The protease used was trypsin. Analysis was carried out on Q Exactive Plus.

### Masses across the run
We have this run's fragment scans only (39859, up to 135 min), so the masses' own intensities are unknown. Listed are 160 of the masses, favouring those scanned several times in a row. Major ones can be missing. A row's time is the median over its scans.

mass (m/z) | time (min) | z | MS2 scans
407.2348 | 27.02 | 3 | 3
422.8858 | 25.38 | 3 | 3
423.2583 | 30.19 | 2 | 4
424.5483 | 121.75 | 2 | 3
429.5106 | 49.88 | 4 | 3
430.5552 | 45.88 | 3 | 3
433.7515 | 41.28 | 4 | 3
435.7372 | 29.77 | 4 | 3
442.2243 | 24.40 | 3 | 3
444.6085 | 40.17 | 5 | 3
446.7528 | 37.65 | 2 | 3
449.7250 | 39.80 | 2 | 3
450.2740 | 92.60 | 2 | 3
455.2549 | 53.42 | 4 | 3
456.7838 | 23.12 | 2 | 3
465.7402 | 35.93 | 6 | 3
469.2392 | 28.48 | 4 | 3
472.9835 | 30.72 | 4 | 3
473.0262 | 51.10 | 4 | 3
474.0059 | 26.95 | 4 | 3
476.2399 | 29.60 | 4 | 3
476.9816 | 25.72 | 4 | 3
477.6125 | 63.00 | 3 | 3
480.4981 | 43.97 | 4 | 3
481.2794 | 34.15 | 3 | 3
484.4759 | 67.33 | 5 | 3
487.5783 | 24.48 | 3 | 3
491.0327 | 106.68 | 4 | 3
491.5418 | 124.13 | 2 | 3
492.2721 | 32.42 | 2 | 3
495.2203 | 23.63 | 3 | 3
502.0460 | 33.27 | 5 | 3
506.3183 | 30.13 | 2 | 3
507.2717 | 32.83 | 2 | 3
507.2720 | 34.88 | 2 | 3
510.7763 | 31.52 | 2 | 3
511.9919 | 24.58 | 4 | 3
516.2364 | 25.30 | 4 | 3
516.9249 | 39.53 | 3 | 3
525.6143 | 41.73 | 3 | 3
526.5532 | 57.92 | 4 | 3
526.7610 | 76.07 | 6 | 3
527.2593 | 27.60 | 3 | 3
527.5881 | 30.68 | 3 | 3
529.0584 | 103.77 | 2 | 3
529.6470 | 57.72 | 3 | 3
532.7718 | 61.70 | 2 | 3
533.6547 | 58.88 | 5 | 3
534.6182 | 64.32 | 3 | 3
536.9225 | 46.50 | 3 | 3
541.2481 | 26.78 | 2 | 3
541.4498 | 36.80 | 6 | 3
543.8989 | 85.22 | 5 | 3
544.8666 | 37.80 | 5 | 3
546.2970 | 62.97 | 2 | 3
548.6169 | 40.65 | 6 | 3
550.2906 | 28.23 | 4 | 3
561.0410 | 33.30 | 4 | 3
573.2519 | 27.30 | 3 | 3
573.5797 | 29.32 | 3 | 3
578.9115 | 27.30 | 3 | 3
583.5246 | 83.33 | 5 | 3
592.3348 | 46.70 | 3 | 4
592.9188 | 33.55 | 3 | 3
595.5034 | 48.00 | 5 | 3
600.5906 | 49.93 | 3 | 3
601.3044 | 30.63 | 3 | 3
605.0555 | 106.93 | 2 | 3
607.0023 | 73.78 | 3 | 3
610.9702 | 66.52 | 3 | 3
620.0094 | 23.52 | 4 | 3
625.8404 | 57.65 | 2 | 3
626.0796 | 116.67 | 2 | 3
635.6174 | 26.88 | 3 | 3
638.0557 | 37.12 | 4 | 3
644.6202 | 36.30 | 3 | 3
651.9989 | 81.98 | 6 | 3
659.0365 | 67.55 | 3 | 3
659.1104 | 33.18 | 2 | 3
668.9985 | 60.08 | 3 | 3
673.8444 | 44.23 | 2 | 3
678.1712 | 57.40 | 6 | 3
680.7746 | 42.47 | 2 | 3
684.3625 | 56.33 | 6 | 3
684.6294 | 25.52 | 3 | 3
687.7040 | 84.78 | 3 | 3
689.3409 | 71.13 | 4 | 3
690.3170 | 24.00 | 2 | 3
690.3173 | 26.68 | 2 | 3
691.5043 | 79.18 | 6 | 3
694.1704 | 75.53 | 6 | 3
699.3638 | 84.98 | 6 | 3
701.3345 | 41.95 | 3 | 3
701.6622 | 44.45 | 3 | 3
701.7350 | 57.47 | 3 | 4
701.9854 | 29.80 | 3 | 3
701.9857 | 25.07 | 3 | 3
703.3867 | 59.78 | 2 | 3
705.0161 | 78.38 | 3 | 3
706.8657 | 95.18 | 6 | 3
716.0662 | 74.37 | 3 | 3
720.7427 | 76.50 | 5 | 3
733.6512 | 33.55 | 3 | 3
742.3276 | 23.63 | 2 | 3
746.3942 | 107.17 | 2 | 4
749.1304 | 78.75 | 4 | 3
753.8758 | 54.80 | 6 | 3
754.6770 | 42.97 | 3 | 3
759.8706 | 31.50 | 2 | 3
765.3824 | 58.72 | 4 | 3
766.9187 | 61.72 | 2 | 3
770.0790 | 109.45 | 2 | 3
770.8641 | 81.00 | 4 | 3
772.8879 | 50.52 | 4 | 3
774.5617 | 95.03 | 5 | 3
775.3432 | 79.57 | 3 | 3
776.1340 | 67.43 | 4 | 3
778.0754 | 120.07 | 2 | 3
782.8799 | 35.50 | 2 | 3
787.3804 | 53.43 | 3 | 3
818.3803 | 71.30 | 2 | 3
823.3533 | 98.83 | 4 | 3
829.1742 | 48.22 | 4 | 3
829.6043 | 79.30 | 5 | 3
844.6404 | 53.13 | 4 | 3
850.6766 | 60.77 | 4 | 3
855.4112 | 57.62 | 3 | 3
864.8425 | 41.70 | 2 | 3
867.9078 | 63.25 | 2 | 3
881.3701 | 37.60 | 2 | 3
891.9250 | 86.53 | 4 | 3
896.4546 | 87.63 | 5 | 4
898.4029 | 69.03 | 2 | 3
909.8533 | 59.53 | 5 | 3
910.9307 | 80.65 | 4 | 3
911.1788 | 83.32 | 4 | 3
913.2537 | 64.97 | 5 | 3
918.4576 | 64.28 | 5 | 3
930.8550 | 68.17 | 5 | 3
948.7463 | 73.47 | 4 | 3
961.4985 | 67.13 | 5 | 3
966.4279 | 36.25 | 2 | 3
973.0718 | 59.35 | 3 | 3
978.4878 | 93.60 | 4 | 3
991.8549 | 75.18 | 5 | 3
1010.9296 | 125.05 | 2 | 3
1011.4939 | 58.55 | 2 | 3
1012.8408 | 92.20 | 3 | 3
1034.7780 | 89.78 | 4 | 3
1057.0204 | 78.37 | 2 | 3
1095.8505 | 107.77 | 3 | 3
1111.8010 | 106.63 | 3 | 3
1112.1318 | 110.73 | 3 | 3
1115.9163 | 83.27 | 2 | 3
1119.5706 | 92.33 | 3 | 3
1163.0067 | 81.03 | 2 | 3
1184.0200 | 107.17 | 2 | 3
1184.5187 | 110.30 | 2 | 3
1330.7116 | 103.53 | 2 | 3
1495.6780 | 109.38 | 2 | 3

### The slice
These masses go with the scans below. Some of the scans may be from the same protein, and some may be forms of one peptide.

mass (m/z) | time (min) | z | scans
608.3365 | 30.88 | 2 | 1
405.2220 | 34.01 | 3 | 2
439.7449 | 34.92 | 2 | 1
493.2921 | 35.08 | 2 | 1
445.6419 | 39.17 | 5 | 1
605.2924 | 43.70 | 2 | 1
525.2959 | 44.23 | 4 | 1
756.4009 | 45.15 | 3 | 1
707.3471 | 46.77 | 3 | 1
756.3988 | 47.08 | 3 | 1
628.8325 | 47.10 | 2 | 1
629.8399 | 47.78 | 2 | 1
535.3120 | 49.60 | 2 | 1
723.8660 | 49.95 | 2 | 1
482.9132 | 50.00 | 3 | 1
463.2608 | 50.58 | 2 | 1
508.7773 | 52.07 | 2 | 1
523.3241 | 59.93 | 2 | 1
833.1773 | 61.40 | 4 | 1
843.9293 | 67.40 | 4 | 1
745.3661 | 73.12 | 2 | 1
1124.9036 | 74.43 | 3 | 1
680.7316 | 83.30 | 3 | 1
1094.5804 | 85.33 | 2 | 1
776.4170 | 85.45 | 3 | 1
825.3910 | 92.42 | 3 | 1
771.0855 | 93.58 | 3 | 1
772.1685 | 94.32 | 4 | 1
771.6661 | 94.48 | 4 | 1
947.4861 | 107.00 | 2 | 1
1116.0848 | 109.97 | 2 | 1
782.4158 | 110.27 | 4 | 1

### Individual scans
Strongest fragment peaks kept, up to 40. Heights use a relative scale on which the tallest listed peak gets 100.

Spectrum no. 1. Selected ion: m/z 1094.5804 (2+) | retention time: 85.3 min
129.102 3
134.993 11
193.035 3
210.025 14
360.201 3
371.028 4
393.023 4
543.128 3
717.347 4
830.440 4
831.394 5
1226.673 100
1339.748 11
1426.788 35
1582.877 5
Best match: IFTEDGVSIPVTVIEVEANR
Match probability: 90%
Could also be: nothing close
Matched peaks: 360.201 y3; 717.347 y6; 830.440 y7; 831.394 b8-H2O; 1226.673 y11; 1339.748 y12; 1426.788 y13; 1582.877 y15

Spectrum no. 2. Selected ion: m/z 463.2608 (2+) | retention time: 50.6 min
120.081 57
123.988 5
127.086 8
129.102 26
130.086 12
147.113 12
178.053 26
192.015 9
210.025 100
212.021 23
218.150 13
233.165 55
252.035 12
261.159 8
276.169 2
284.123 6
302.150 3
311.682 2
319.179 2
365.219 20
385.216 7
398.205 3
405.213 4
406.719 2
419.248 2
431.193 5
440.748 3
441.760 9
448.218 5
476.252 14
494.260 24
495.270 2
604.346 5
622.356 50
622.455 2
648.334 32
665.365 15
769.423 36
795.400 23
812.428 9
Best match: (carb)-LFKEFAK
Match probability: 45%
Could also be: LFK(carb)EFAK - 45%
Matched peaks under the best match: 120.081 immonium F; 129.102 a1; 130.086 y1-NH3; 147.113 y1; 218.150 y2; 276.169 a2; 311.682 y5 2+; 365.219 y3; 385.216 y6 2+; 405.213 int FKE; 476.252 y4-H2O; 494.260 y4; 604.346 y5-H2O; 622.356 y5; 769.423 y6

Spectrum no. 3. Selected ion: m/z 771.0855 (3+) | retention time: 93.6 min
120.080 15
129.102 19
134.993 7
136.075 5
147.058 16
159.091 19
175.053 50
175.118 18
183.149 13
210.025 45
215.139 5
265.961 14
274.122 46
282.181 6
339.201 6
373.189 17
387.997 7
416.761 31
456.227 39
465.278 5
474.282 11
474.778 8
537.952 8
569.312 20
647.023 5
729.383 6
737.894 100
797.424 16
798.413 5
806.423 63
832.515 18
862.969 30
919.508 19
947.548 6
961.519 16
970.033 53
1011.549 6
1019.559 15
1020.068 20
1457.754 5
Best match: (carb)-MVVTLIHPIAMDDGLRFAIR
Match probability: 90%
Could also be: nothing close
Matched peaks: 120.080 immonium F; 147.058 a1; 175.053 b1; 175.118 y1; 215.139 int TL; 274.122 b2; 282.181 int PIA; 373.189 b3; 416.761 y7 2+; 456.227 b4-H2O; 465.278 int TLIH; 474.282 int GLRF; 569.312 b5-H2O; 647.023 y17 3+; 729.383 y13-NH3 2+; 737.894 y13 2+; 797.424 y14-H2O 2+; 806.423 y14 2+; 832.515 y7; 862.969 y15 2+; 919.508 y16 2+; 947.548 y8; 961.519 y17-NH3 2+; 970.033 y17 2+; 1019.559 y18 2+; 1020.068 y18 2+ 13C; 1457.754 y13-NH3

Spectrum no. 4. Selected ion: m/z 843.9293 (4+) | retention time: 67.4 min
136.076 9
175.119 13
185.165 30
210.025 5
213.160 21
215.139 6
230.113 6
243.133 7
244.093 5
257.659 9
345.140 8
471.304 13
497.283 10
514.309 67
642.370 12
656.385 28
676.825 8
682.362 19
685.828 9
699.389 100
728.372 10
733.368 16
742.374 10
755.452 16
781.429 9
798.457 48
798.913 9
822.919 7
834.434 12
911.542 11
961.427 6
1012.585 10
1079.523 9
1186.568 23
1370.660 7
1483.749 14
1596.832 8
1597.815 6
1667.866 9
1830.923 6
Best match: VLENAEGDRTTPSIIAYTQDGETLVGQPAK(carb)R
Match probability: 40%
Could also be: nothing close
Matched peaks: 136.076 immonium Y; 175.119 y1; 185.165 a2; 213.160 b2; 215.139 int TL; 230.113 int TQ; 243.133 int LE; 244.093 int EN; 257.659 y4 2+; 345.140 int TQD; 497.283 y4-NH3; 514.309 y4; 642.370 y5; 676.825 b13-H2O 2+; 682.362 y6-NH3; 685.828 b13 2+; 699.389 y6; 733.368 b14-H2O 2+; 742.374 b14 2+; 781.429 y7-NH3; 798.457 y7; 798.913 b15 2+; 834.434 b16 2+; 911.542 y8; 1012.585 y9; 1079.523 b20-NH3 2+; 1186.568 b11; 1370.660 b13; 1483.749 b14; 1596.832 b15; 1667.866 b16; 1830.923 b17

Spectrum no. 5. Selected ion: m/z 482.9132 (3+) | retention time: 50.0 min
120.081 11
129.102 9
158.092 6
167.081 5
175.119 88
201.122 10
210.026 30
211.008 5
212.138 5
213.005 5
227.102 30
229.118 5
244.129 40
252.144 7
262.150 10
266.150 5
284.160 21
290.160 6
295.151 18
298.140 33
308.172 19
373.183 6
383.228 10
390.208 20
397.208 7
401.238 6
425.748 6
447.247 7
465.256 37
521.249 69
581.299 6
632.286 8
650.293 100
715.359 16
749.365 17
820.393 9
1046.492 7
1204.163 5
Best match: ISTVPEGIEMQSR
Match probability: 99%
Could also be: nothing close
Matched peaks: 158.092 y1-NH3; 175.119 y1; 201.122 b2; 227.102 int PE; 262.150 y2; 284.160 b3-H2O; 373.183 y3-NH3; 383.228 b4-H2O; 390.208 y3; 397.208 int PEGI; 401.238 b4; 521.249 y4; 632.286 y5-H2O; 650.293 y5; 820.393 y7; 1046.492 y9

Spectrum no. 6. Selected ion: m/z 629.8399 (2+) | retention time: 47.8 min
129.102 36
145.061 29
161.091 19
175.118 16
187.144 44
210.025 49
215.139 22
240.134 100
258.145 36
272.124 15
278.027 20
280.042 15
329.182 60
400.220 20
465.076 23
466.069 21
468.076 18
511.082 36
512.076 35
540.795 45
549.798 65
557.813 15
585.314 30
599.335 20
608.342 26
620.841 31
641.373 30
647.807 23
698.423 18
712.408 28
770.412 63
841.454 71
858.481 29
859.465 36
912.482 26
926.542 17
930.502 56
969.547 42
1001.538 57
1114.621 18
Best match: (carb)-TLAAVRDAKEAA
Match probability: 90%
Could also be: nothing close
Matched peaks: 145.061 b1; 161.091 y2; 240.134 b2-H2O; 258.145 b2; 272.124 y3-H2O; 329.182 b3; 400.220 b4; 540.795 b10-H2O 2+; 549.798 b10 2+; 557.813 y11 2+; 585.314 b11 2+; 620.841 parent-H2O 2+; 770.412 b7; 841.454 b8; 859.465 y8; 912.482 y9-H2O; 930.502 y9; 969.547 b9; 1001.538 y10; 1114.621 y11

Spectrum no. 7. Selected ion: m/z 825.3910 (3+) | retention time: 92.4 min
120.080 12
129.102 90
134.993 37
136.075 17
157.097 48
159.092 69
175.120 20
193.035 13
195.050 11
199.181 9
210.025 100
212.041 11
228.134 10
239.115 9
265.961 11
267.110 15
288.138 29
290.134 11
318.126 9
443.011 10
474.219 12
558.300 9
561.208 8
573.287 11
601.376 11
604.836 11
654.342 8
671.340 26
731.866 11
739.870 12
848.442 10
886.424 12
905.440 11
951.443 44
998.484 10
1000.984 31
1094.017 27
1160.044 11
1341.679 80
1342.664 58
Best match: (carb)-IMWVMYEHPETHFEELALR
Match probability: 85%
Could also be: nothing close
Matched peaks: 120.080 immonium F; 129.102 a1; 136.075 immonium Y; 157.097 b1; 159.092 immonium W; 175.120 y1; 239.115 int TH; 267.110 int EH; 288.138 b2; 290.134 int MW-CO; 318.126 int MW; 474.219 b3; 558.300 y9 2+; 573.287 b4; 601.376 y5; 671.340 y11 2+; 739.870 y12 2+; 951.443 y15 2+; 1000.984 y16 2+; 1094.017 y17 2+; 1341.679 y11

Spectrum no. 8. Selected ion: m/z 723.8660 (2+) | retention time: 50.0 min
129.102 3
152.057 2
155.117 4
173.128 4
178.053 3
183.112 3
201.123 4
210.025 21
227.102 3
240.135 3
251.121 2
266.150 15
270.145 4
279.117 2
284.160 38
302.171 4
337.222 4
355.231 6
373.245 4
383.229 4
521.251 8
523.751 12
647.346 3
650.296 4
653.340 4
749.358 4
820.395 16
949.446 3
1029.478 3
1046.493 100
The same neutral mass as scan 5, at another charge and at about the same time. Recurring here: that scan's b2, y4, y5, y7 and y9.
Best match: ISTVPEGIEMQSR
Match probability: 99%
Could also be: nothing close
Matched peaks: 173.128 a2; 183.112 b2-H2O; 201.123 b2; 227.102 int PE; 284.160 b3-H2O; 302.171 b3; 383.229 b4-H2O; 521.251 y4; 523.751 y9 2+; 650.296 y5; 820.395 y7; 949.446 y8; 1029.478 y9-NH3; 1046.493 y9

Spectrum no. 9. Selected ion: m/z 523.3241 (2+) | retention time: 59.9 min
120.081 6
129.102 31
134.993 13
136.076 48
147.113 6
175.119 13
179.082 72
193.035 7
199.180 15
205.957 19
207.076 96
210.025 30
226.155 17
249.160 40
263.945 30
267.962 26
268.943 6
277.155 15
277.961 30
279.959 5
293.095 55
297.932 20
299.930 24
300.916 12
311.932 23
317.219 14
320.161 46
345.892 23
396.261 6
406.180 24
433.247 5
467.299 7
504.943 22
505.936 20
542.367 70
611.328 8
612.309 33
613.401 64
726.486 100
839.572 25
Best match: (carb)-YILAPKGLK
Match probability: 85%
Could also be: nothing close
Matched peaks: 129.102 y1-H2O; 136.076 immonium Y; 147.113 y1; 179.082 a1; 207.076 b1; 226.155 int PK; 317.219 y3; 320.161 b2; 396.261 int PKGL; 433.247 b3; 542.367 y5; 613.401 y6; 726.486 y7; 839.572 y8

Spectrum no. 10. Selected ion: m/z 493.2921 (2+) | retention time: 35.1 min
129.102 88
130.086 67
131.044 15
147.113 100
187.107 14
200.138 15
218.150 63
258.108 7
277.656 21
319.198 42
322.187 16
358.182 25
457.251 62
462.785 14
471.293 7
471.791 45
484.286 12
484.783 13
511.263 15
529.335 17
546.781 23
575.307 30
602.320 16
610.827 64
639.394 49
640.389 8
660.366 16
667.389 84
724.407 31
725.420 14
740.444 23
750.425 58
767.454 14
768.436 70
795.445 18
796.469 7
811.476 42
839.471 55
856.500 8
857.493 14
Best match: (carb)-SARVPITAK
Match probability: 85%
Could also be: nothing close
Matched peaks: 129.102 y1-H2O; 130.086 y1-NH3; 131.044 b1; 147.113 y1; 200.138 y2-H2O; 218.150 y2; 277.656 b5 2+; 319.198 y3; 358.182 b3; 457.251 b4; 484.286 parent-H2O 2+; 484.783 parent-NH3 2+; 529.335 y5; 639.394 a6; 667.389 b6; 740.444 a7; 750.425 b7-H2O; 768.436 b7; 811.476 a8; 839.471 b8

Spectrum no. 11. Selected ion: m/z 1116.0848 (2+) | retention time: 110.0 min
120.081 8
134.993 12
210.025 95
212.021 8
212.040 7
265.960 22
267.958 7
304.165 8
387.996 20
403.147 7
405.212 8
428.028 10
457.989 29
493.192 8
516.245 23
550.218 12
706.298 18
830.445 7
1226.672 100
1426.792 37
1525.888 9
Best match: (carb)-IFTEDGVSIPVTVIEVEANR
Match probability: 40%
Could also be: nothing close
Matched peaks: 120.081 immonium F; 304.165 b2; 403.147 int TEDG; 405.212 b3; 493.192 int FTED; 516.245 b4-H2O; 706.298 b6; 830.445 y7; 1226.672 y11; 1426.792 y13

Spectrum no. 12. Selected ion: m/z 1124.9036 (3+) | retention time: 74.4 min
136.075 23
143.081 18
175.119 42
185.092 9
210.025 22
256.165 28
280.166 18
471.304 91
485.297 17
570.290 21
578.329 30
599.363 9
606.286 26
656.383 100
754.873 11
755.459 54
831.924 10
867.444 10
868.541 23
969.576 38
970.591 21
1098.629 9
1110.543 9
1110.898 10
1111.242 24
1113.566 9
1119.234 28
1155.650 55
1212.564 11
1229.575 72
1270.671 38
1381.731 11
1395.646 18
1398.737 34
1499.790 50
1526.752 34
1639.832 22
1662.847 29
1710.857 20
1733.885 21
Best match: (carb)-VLENAEGDRTTPSIIAYTQDGETLVGQPAKR
Match probability: 85%
Could also be: nothing close
Matched peaks: 136.075 immonium Y; 143.081 b1; 175.119 y1; 185.092 int PS; 256.165 b2; 471.304 y4; 485.297 y9 2+; 570.290 b5; 578.329 y11 2+; 599.363 y5; 606.286 b11-H2O 2+; 656.383 y6; 754.873 b14-H2O 2+; 755.459 y7; 831.924 y15 2+; 867.444 y16 2+; 868.541 y8; 969.576 y9; 1098.629 y10; 1119.234 parent-NH3 3+; 1155.650 y11; 1212.564 b11-NH3; 1229.575 b11; 1270.671 y12; 1395.646 b13-H2O; 1398.737 y13; 1499.790 y14; 1526.752 b14; 1639.832 b15; 1662.847 y15; 1710.857 b16; 1733.885 y16

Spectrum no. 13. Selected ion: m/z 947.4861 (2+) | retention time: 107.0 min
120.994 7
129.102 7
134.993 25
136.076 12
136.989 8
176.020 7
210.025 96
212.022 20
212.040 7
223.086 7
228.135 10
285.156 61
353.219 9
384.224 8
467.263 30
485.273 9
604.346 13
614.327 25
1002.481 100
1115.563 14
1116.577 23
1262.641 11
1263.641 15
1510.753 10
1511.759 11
Best match: (carb)-ALGVTFFLPEGDAISASR
Match probability: 40%
Could also be: nothing close
Matched peaks: 228.135 b2; 285.156 b3; 384.224 b4; 467.263 b5-H2O; 485.273 b5; 604.346 y6; 614.327 b6-H2O; 1002.481 y10; 1115.563 y11; 1262.641 y12; 1263.641 y12 13C; 1510.753 y14; 1511.759 y14 13C

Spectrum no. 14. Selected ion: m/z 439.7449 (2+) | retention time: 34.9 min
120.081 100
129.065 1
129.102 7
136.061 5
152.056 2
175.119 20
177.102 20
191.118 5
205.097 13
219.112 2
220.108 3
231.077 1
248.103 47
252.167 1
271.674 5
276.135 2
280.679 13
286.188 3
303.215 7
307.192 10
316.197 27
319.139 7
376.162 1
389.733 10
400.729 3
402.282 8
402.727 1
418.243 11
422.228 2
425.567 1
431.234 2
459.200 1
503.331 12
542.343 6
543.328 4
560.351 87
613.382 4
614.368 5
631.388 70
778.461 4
Best match: (carb)-GFAGTVKR
Match probability: 85%
Could also be: nothing close
Matched peaks: 120.081 immonium F; 129.065 int AG; 175.119 y1; 191.118 int FA-CO; 219.112 int FA; 220.108 a2; 248.103 b2; 252.167 y4 2+; 271.674 y5-H2O 2+; 276.135 int FAG; 280.679 y5 2+; 286.188 y2-NH3; 303.215 y2; 307.192 y6-H2O 2+; 316.197 y6 2+; 319.139 b3; 376.162 b4; 389.733 y7 2+; 402.282 y3; 431.234 parent-NH3 2+; 459.200 b5-H2O; 503.331 y4; 542.343 y5-H2O; 543.328 y5-NH3; 560.351 y5; 613.382 y6-H2O; 614.368 y6-NH3; 631.388 y6; 778.461 y7

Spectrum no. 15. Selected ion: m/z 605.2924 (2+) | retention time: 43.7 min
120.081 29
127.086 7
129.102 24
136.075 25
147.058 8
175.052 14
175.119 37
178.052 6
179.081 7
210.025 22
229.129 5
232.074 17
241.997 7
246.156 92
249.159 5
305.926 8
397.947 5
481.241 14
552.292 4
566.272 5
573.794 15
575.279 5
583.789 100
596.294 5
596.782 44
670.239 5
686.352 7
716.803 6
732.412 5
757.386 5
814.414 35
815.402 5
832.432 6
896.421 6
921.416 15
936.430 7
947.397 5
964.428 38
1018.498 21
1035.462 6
Best match: (carb)-MGFGATRAEAR
Match probability: 40%
Could also be: nothing close
Matched peaks: 120.081 immonium F; 147.058 a1; 175.052 b1; 175.119 y1; 229.129 y2-NH3; 232.074 b2; 246.156 y2; 481.241 y9-NH3 2+; 596.294 parent-H2O 2+; 596.782 parent-NH3 2+; 686.352 y6-NH3; 757.386 y7-NH3; 814.414 y8-NH3; 936.430 a9; 947.397 b9-NH3; 964.428 b9; 1018.498 y10-NH3; 1035.462 b10

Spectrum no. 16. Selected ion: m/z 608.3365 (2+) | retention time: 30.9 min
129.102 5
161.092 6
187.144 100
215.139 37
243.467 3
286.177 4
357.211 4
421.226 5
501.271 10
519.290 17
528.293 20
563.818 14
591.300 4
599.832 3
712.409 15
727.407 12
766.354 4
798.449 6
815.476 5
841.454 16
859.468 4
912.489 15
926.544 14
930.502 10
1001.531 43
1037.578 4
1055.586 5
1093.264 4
Relative to scan 6, the neutral mass is about 43.01 Da lighter. Recurring here: scan 6's y2, y8, y9 and y10. Moved by the same mass: scan 6's b2 to 215.139, b3 to 286.177, b4 to 357.211, b7 to 727.407, b8 to 798.449.
Best match: TLAAVRDAKEAA
Match probability: 99%
Could also be: nothing close
Matched peaks: 161.092 y2; 187.144 a2; 215.139 b2; 286.177 b3; 357.211 b4; 421.226 y8-H2O 2+; 501.271 y10 2+; 519.290 b10-H2O 2+; 528.293 b10 2+; 563.818 b11 2+; 599.832 parent-NH3 2+; 727.407 b7; 798.449 b8; 841.454 y8-H2O; 859.468 y8; 912.489 y9-H2O; 926.544 b9; 930.502 y9; 1001.531 y10; 1037.578 b10-H2O; 1055.586 b10

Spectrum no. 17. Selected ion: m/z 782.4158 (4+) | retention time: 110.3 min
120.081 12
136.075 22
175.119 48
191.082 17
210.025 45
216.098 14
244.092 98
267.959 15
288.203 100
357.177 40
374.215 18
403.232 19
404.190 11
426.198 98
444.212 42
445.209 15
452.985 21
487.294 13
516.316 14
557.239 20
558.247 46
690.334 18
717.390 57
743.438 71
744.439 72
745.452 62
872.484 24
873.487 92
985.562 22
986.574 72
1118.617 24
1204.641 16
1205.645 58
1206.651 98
Best match: (carb)-FVNILM(ox)VDGKKSTAEAIVYSALETLAQR
Match probability: 25%
Could also be: FVNILM(ox)VDGKK(carb)STAEAIVYSALETLAQR - 5%; FVNILM(ox)VDGK(carb)KSTAEAIVYSALETLAQR - 5%
Matched peaks under the best match: 120.081 immonium F; 136.075 immonium Y; 175.119 y1; 191.082 b1; 374.215 y3; 404.190 b3; 487.294 y4; 717.390 y6; 1205.645 b22 2+

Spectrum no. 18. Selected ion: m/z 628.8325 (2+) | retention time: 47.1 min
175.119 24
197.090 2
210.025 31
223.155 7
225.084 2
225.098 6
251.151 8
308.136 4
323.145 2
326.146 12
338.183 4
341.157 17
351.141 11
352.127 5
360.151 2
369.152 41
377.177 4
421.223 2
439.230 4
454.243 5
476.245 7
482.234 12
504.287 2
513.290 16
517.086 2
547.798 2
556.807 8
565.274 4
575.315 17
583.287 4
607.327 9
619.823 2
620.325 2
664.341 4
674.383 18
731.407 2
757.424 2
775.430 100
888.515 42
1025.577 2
Best match: (carb)-TSHITVVVSDR
Match probability: 90%
Could also be: nothing close
Matched peaks: 175.119 y1; 223.155 int HI-CO; 225.098 int SH; 251.151 int HI; 338.183 int SHI; 341.157 a3; 351.141 b3-H2O; 360.151 y3-NH3; 369.152 b3; 377.177 y3; 439.230 int SHIT; 454.243 a4; 476.245 y4; 482.234 b4; 504.287 y9-H2O 2+; 513.290 y9 2+; 547.798 y10-H2O 2+; 556.807 y10 2+; 565.274 b5-H2O; 575.315 y5; 583.287 b5; 619.823 parent-H2O 2+; 620.325 parent-NH3 2+; 664.341 b6-H2O; 674.383 y6; 757.424 y7-H2O; 775.430 y7; 888.515 y8; 1025.577 y9

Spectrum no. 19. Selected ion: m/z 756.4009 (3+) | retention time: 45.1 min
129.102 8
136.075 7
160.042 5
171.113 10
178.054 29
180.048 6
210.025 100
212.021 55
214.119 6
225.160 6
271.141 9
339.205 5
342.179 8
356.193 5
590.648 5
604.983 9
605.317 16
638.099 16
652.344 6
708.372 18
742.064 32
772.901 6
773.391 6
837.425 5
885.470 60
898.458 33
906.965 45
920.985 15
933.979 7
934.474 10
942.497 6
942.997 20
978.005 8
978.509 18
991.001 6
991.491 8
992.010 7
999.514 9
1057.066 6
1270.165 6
Best match: (carb)-IGVNAPKEVSVHREEIYQR
Match probability: 25%
Could also be: IGVNAPK(carb)EVSVHREEIYQR - 10%
Matched peaks under the best match: 129.102 a1; 136.075 immonium Y; 214.119 b2; 271.141 int GVN; 342.179 int GVNA; 652.344 y16 3+; 708.372 y5; 772.901 y12 2+; 837.425 y6; 885.470 y14 2+; 920.985 y15 2+; 978.005 y16 2+; 978.509 y16 2+ 13C

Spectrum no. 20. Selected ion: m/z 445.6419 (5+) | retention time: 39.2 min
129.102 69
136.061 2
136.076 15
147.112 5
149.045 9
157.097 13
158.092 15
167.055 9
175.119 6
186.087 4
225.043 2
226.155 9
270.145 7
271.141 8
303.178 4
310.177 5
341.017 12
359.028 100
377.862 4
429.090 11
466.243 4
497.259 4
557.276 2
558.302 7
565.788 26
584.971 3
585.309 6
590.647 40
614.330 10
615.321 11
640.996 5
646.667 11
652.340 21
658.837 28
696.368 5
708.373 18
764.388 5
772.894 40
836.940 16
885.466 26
Best match: IGVNAPKEVSVHREEIYQR
Match probability: 99%
Could also be: nothing close
Matched peaks: 129.102 int GV-CO; 136.076 immonium Y; 157.097 int GV; 158.092 y1-NH3; 175.119 y1; 186.087 int NA; 226.155 int PK; 271.141 int GVN; 303.178 y2; 466.243 y3; 497.259 y7 2+; 557.276 y8-NH3 2+; 558.302 y13 3+; 565.788 y8 2+; 590.647 y14 3+; 614.330 y15 3+; 615.321 y9 2+; 652.340 y16 3+; 658.837 y10 2+; 708.373 y5; 764.388 y12-NH3 2+; 772.894 y12 2+; 836.940 y13 2+; 885.466 y14 2+

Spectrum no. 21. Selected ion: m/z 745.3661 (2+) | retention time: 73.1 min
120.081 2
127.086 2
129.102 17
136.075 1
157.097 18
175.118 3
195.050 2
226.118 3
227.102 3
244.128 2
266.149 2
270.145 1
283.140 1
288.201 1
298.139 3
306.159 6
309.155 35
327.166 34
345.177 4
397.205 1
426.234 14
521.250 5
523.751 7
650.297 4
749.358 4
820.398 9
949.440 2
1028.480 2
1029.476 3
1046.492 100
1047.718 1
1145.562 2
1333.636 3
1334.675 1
Compared with scan 5, the neutral mass is about 43.00 Da heavier. Recurring here: that scan's y1, y4, y5, y7 and y9. Shifted by that mass: scan 5's b2 to 244.128.
Best match: (carb)-ISTVPEGIEMQSR
Match probability: 90%
Could also be: nothing close
Matched peaks: 129.102 a1; 157.097 b1; 175.118 y1; 226.118 b2-H2O; 227.102 int PE; 244.128 b2; 327.166 b3-H2O; 345.177 b3; 397.205 int PEGI; 426.234 b4-H2O; 521.250 y4; 523.751 y9 2+; 650.297 y5; 820.398 y7; 949.440 y8; 1028.480 y9-H2O; 1046.492 y9; 1145.562 y10; 1333.636 y12

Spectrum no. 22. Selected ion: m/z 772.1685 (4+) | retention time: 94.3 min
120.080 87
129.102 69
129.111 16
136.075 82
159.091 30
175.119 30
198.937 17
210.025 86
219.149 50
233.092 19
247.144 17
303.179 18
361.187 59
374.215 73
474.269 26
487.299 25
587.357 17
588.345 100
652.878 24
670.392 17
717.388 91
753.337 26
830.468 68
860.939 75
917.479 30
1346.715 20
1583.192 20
Best match: FVNILM(ox)VDGKKSTAEAIVYSALETLAQR via the M+2 peak
Match probability: 90%
Could also be: nothing close
Matched peaks: 120.080 immonium F; 136.075 immonium Y; 175.119 y1; 219.149 a2; 247.144 b2; 303.179 y2; 361.187 b3; 374.215 y3; 474.269 b4; 487.299 y4; 587.357 b5; 588.345 y5; 670.392 b6-CH4SO; 717.388 y6; 830.468 y7; 860.939 b16 2+; 917.479 b17 2+; 1346.715 y12-NH3

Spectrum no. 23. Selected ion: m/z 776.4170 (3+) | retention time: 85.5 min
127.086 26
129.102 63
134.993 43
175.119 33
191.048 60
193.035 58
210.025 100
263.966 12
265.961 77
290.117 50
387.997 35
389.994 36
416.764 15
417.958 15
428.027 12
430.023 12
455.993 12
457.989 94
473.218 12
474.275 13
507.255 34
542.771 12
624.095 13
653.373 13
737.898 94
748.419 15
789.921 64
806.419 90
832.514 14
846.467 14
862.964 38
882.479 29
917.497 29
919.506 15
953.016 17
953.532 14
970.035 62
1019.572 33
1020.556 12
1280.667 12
Against scan 3, this peptide measures about 15.99 Da heavier. The peaks in common include that scan's y7, y7 2+, y13 2+, y14 2+, y15 2+, y16 2+, y17 2+ and y18 2+. Shifted by that mass: scan 3's b1 to 191.048, b2 to 290.117.
Best match: (carb)-M(ox)VVTLIHPIAMDDGLRFAIR
Match probability: 85%
Could also be: nothing close
Matched peaks: 175.119 y1; 191.048 b1; 290.117 b2; 416.764 y7 2+; 474.275 y8 2+; 737.898 y13 2+; 806.419 y14 2+; 832.514 y7; 862.964 y15 2+; 919.506 y16 2+; 970.035 y17 2+; 1019.572 y18 2+

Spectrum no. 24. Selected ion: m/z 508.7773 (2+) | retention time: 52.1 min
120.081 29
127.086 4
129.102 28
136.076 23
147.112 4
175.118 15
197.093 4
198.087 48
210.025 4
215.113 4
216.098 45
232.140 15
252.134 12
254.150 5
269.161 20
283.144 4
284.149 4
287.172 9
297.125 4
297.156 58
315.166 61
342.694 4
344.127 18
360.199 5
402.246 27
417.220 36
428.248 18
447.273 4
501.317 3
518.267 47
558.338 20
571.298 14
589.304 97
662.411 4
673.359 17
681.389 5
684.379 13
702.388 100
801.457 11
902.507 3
Best match: (carb)-ATVLATGGAGR
Match probability: 90%
Could also be: nothing close
Matched peaks: 175.118 y1; 198.087 b2-H2O; 215.113 y2-NH3; 216.098 b2; 232.140 y2; 287.172 a3; 297.156 b3-H2O; 315.166 b3; 342.694 y8-H2O 2+; 360.199 y4; 417.220 y5; 428.248 b4; 518.267 y6; 571.298 y7-H2O; 589.304 y7; 684.379 y8-H2O; 702.388 y8; 801.457 y9; 902.507 y10

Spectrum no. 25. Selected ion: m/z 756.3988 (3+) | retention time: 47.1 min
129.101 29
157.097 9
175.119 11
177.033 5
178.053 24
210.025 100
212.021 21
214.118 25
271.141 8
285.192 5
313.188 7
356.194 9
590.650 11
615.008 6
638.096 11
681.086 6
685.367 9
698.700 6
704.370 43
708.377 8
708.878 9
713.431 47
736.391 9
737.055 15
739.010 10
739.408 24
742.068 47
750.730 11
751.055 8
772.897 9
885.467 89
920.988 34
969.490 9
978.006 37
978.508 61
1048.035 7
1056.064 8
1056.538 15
Best match: (carb)-IGVNAPKEVSVHREEIYQR
Match probability: 35%
Could also be: nothing close
Matched peaks: 129.101 a1; 157.097 b1; 175.119 y1; 214.118 b2; 271.141 int GVN; 285.192 a3; 313.188 b3; 685.367 y17 3+; 704.370 y18 3+; 708.377 y5; 750.730 parent-NH3 3+; 772.897 y12 2+; 885.467 y14 2+; 920.988 y15 2+; 969.490 y16-NH3 2+; 978.006 y16 2+; 978.508 y16 2+ 13C; 1056.064 y18 2+

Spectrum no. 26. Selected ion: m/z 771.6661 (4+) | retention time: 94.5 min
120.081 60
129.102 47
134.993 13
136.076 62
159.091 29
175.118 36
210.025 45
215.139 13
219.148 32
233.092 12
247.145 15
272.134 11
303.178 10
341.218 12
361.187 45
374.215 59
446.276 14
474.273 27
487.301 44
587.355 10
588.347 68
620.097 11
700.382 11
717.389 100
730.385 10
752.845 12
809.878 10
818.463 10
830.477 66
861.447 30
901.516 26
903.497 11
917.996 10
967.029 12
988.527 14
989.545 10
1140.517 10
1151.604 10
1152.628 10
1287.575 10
Best match: FVNILM(ox)VDGKKSTAEAIVYSALETLAQR
Match probability: 99%
Could also be: nothing close
Matched peaks: 120.081 immonium F; 136.076 immonium Y; 175.118 y1; 215.139 int TL; 219.148 a2; 247.145 b2; 303.178 y2; 341.218 int NIL; 361.187 b3; 374.215 y3; 446.276 a4; 474.273 b4; 487.301 y4; 587.355 b5; 588.347 y5; 717.389 y6; 830.477 y7; 901.516 y8; 967.029 b18 2+; 1151.604 y10

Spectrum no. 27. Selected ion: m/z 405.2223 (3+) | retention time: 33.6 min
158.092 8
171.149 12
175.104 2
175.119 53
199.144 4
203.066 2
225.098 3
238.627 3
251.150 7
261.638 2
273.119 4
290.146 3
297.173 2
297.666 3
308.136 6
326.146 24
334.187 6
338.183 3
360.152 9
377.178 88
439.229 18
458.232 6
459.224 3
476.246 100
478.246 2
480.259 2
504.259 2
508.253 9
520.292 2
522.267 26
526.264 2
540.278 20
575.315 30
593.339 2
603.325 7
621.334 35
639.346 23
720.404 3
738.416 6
Against scan 18, this peptide measures about 43.01 Da lighter. Recurring here: scan 18's y1, y3, y4 and y5. Shifted by that mass: that scan's b3 to 326.146, b4 to 439.229, b5 to 540.278.
Best match: TSHITVVVSDR
Match probability: 99%
Could also be: nothing close
Matched peaks: 158.092 y1-NH3; 171.149 int VV-CO; 175.119 y1; 199.144 int VV; 203.066 int SD; 225.098 int SH; 238.627 y4 2+; 251.150 int HI; 261.638 b5-H2O 2+; 273.119 y2-NH3; 290.146 y2; 308.136 b3-H2O; 326.146 b3; 338.183 int SHI; 360.152 y3-NH3; 377.178 y3; 439.229 b4; 458.232 y4-H2O; 459.224 y4-NH3; 476.246 y4; 522.267 b5-H2O; 540.278 b5; 575.315 y5; 621.334 b6-H2O; 639.346 b6; 720.404 b7-H2O; 738.416 b7

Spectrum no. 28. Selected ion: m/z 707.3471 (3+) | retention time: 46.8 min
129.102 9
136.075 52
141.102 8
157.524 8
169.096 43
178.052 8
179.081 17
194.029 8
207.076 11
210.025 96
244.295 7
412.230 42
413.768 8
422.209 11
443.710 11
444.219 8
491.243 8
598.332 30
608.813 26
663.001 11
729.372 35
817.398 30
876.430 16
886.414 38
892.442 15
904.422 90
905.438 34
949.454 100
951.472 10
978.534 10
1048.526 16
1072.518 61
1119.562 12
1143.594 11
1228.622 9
Best match: (carb)-YAGRPASASPAVGYMSVHQK
Match probability: 85%
Could also be: nothing close
Matched peaks: 129.102 y1-H2O; 136.075 immonium Y; 141.102 int PA-CO; 169.096 int PA; 179.081 a1; 207.076 b1; 412.230 y3; 443.710 b9-H2O 2+; 491.243 b4; 598.332 y5; 608.813 y11 2+; 729.372 y6; 817.398 b8; 876.430 a9; 886.414 b9-H2O; 892.442 y7; 904.422 b9; 949.454 y8; 1048.526 y9; 1072.518 b11; 1119.562 y10; 1228.622 b13

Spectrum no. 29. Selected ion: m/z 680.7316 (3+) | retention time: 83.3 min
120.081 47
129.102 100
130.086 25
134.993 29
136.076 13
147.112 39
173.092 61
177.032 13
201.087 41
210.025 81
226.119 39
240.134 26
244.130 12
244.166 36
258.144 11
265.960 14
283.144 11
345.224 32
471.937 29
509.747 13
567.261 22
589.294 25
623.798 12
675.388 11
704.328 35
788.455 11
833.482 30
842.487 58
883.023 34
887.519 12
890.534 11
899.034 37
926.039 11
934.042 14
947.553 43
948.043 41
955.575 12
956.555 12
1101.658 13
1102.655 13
Best match: (carb)-SILSELVRQDRLIVVEK
Match probability: 40%
Could also be: nothing close
Matched peaks: 129.102 y1-H2O; 130.086 y1-NH3; 147.112 y1; 226.119 b2-H2O; 244.130 b2; 258.144 y2-H2O; 833.482 b14 2+; 842.487 y14 2+; 883.023 b15 2+; 890.534 y15-NH3 2+; 899.034 y15 2+; 947.553 b16 2+; 955.575 y16 2+

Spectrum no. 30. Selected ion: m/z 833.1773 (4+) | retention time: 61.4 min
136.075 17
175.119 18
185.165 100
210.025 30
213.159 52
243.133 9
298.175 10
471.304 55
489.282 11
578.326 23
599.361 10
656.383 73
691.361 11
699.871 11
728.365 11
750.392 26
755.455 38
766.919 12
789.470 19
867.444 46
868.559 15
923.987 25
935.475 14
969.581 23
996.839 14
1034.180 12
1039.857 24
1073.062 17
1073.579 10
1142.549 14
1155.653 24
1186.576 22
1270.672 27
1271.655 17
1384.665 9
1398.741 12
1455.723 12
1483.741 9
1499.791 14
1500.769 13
Relative to scan 12, the neutral mass is about 43.01 Da lighter. The peaks in common include scan 12's y7, y9, y11, y11 2+, y12, y13, y14 and y16 2+. Shifted by that mass: that scan's b2 to 213.159, b11 to 1186.576, b14 to 1483.741.
Best match: VLENAEGDRTTPSIIAYTQDGETLVGQPAKR
Match probability: 99%
Could also be: nothing close
Matched peaks: 136.075 immonium Y; 175.119 y1; 185.165 a2; 213.159 b2; 243.133 int LE; 298.175 int PSI; 471.304 y4; 578.326 y11 2+; 599.361 y5; 656.383 y6; 691.361 y13-NH3 2+; 699.871 y13 2+; 750.392 y14 2+; 755.455 y7; 867.444 y16 2+; 923.987 y17 2+; 969.581 y9; 996.839 y28 3+; 1039.857 y29 3+; 1155.653 y11; 1186.576 b11; 1270.672 y12; 1398.741 y13; 1483.741 b14; 1499.791 y14

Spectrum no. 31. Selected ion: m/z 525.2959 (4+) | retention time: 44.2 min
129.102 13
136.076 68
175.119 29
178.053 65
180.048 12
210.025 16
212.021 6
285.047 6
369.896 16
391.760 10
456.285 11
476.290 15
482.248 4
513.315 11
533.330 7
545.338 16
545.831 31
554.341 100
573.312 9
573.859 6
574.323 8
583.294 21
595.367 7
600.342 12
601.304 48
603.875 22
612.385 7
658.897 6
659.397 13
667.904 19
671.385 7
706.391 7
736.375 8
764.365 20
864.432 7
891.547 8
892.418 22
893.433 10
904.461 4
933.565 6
Best match: (carb)-RVGGSTYQVPVEVRPVRR
Match probability: 30%
Could also be: nothing close
Matched peaks: 136.076 immonium Y; 175.119 y1; 369.896 y9 3+; 391.760 y6 2+; 456.285 y7 2+; 482.248 b5-H2O; 545.338 y9-H2O 2+; 545.831 y9-NH3 2+; 554.341 y9 2+; 573.312 a6; 583.294 b6-H2O; 595.367 y10-NH3 2+; 601.304 b6; 603.875 y10 2+; 658.897 y11-H2O 2+; 659.397 y11-NH3 2+; 667.904 y11 2+; 736.375 a7; 764.365 b7; 864.432 a8; 892.418 b8

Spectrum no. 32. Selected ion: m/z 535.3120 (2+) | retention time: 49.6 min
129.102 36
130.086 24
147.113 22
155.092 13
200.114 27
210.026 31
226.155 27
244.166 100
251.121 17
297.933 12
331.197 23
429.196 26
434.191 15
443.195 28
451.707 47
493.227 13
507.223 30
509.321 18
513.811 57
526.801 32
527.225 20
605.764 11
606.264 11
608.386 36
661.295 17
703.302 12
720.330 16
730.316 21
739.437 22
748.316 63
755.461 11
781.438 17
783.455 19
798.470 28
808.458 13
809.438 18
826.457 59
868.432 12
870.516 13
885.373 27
Best match: (carb)-RPLVVMSPK
Match probability: 85%
Could also be: nothing close
Matched peaks: 129.102 y1-H2O; 130.086 y1-NH3; 147.113 y1; 200.114 b1; 226.155 y2-H2O; 244.166 y2; 331.197 y3; 509.321 b4; 526.801 parent-NH3 2+; 608.386 b5; 739.437 b6; 755.461 y7-H2O; 798.470 a7; 808.458 b7-H2O; 809.438 b7-NH3; 826.457 b7; 870.516 y8

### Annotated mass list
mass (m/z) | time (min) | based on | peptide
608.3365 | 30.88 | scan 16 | TLAAVRDAKEAA
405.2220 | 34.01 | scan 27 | TSHITVVVSDR
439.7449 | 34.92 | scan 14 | (carb)-GFAGTVKR
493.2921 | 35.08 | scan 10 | (carb)-SARVPITAK
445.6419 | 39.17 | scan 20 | IGVNAPKEVSVHREEIYQR
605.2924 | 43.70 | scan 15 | (carb)-MGFGATRAEAR (only a guess)
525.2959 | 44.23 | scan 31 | (carb)-RVGGSTYQVPVEVRPVRR (only a guess)
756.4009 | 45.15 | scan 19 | (carb)-IGVNAPKEVSVHREEIYQR (only a guess)
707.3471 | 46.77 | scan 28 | (carb)-YAGRPASASPAVGYMSVHQK
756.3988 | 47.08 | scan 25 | (carb)-IGVNAPKEVSVHREEIYQR (only a guess)
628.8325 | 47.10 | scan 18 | (carb)-TSHITVVVSDR
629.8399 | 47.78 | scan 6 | (carb)-TLAAVRDAKEAA
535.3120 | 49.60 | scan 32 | (carb)-RPLVVMSPK
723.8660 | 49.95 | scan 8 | ISTVPEGIEMQSR
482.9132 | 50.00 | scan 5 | ISTVPEGIEMQSR
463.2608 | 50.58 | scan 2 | (carb)-LFKEFAK (site uncertain)
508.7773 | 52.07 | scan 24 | (carb)-ATVLATGGAGR
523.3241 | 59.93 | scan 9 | (carb)-YILAPKGLK
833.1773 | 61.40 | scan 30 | VLENAEGDRTTPSIIAYTQDGETLVGQPAKR
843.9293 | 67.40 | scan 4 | VLENAEGDRTTPSIIAYTQDGETLVGQPAK(carb)R (only a guess)
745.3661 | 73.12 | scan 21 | (carb)-ISTVPEGIEMQSR
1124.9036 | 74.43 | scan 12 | (carb)-VLENAEGDRTTPSIIAYTQDGETLVGQPAKR
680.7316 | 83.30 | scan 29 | (carb)-SILSELVRQDRLIVVEK (only a guess)
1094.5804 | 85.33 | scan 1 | IFTEDGVSIPVTVIEVEANR
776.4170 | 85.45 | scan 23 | (carb)-M(ox)VVTLIHPIAMDDGLRFAIR
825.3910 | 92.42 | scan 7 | (carb)-IMWVMYEHPETHFEELALR
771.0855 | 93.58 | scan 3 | (carb)-MVVTLIHPIAMDDGLRFAIR
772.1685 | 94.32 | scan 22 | FVNILM(ox)VDGKKSTAEAIVYSALETLAQR via the M+2 peak
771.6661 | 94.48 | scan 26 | FVNILM(ox)VDGKKSTAEAIVYSALETLAQR
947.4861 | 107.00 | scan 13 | (carb)-ALGVTFFLPEGDAISASR (only a guess)
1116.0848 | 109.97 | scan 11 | (carb)-IFTEDGVSIPVTVIEVEANR (only a guess)
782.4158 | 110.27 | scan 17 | (carb)-FVNILM(ox)VDGKKSTAEAIVYSALETLAQR (only a guess)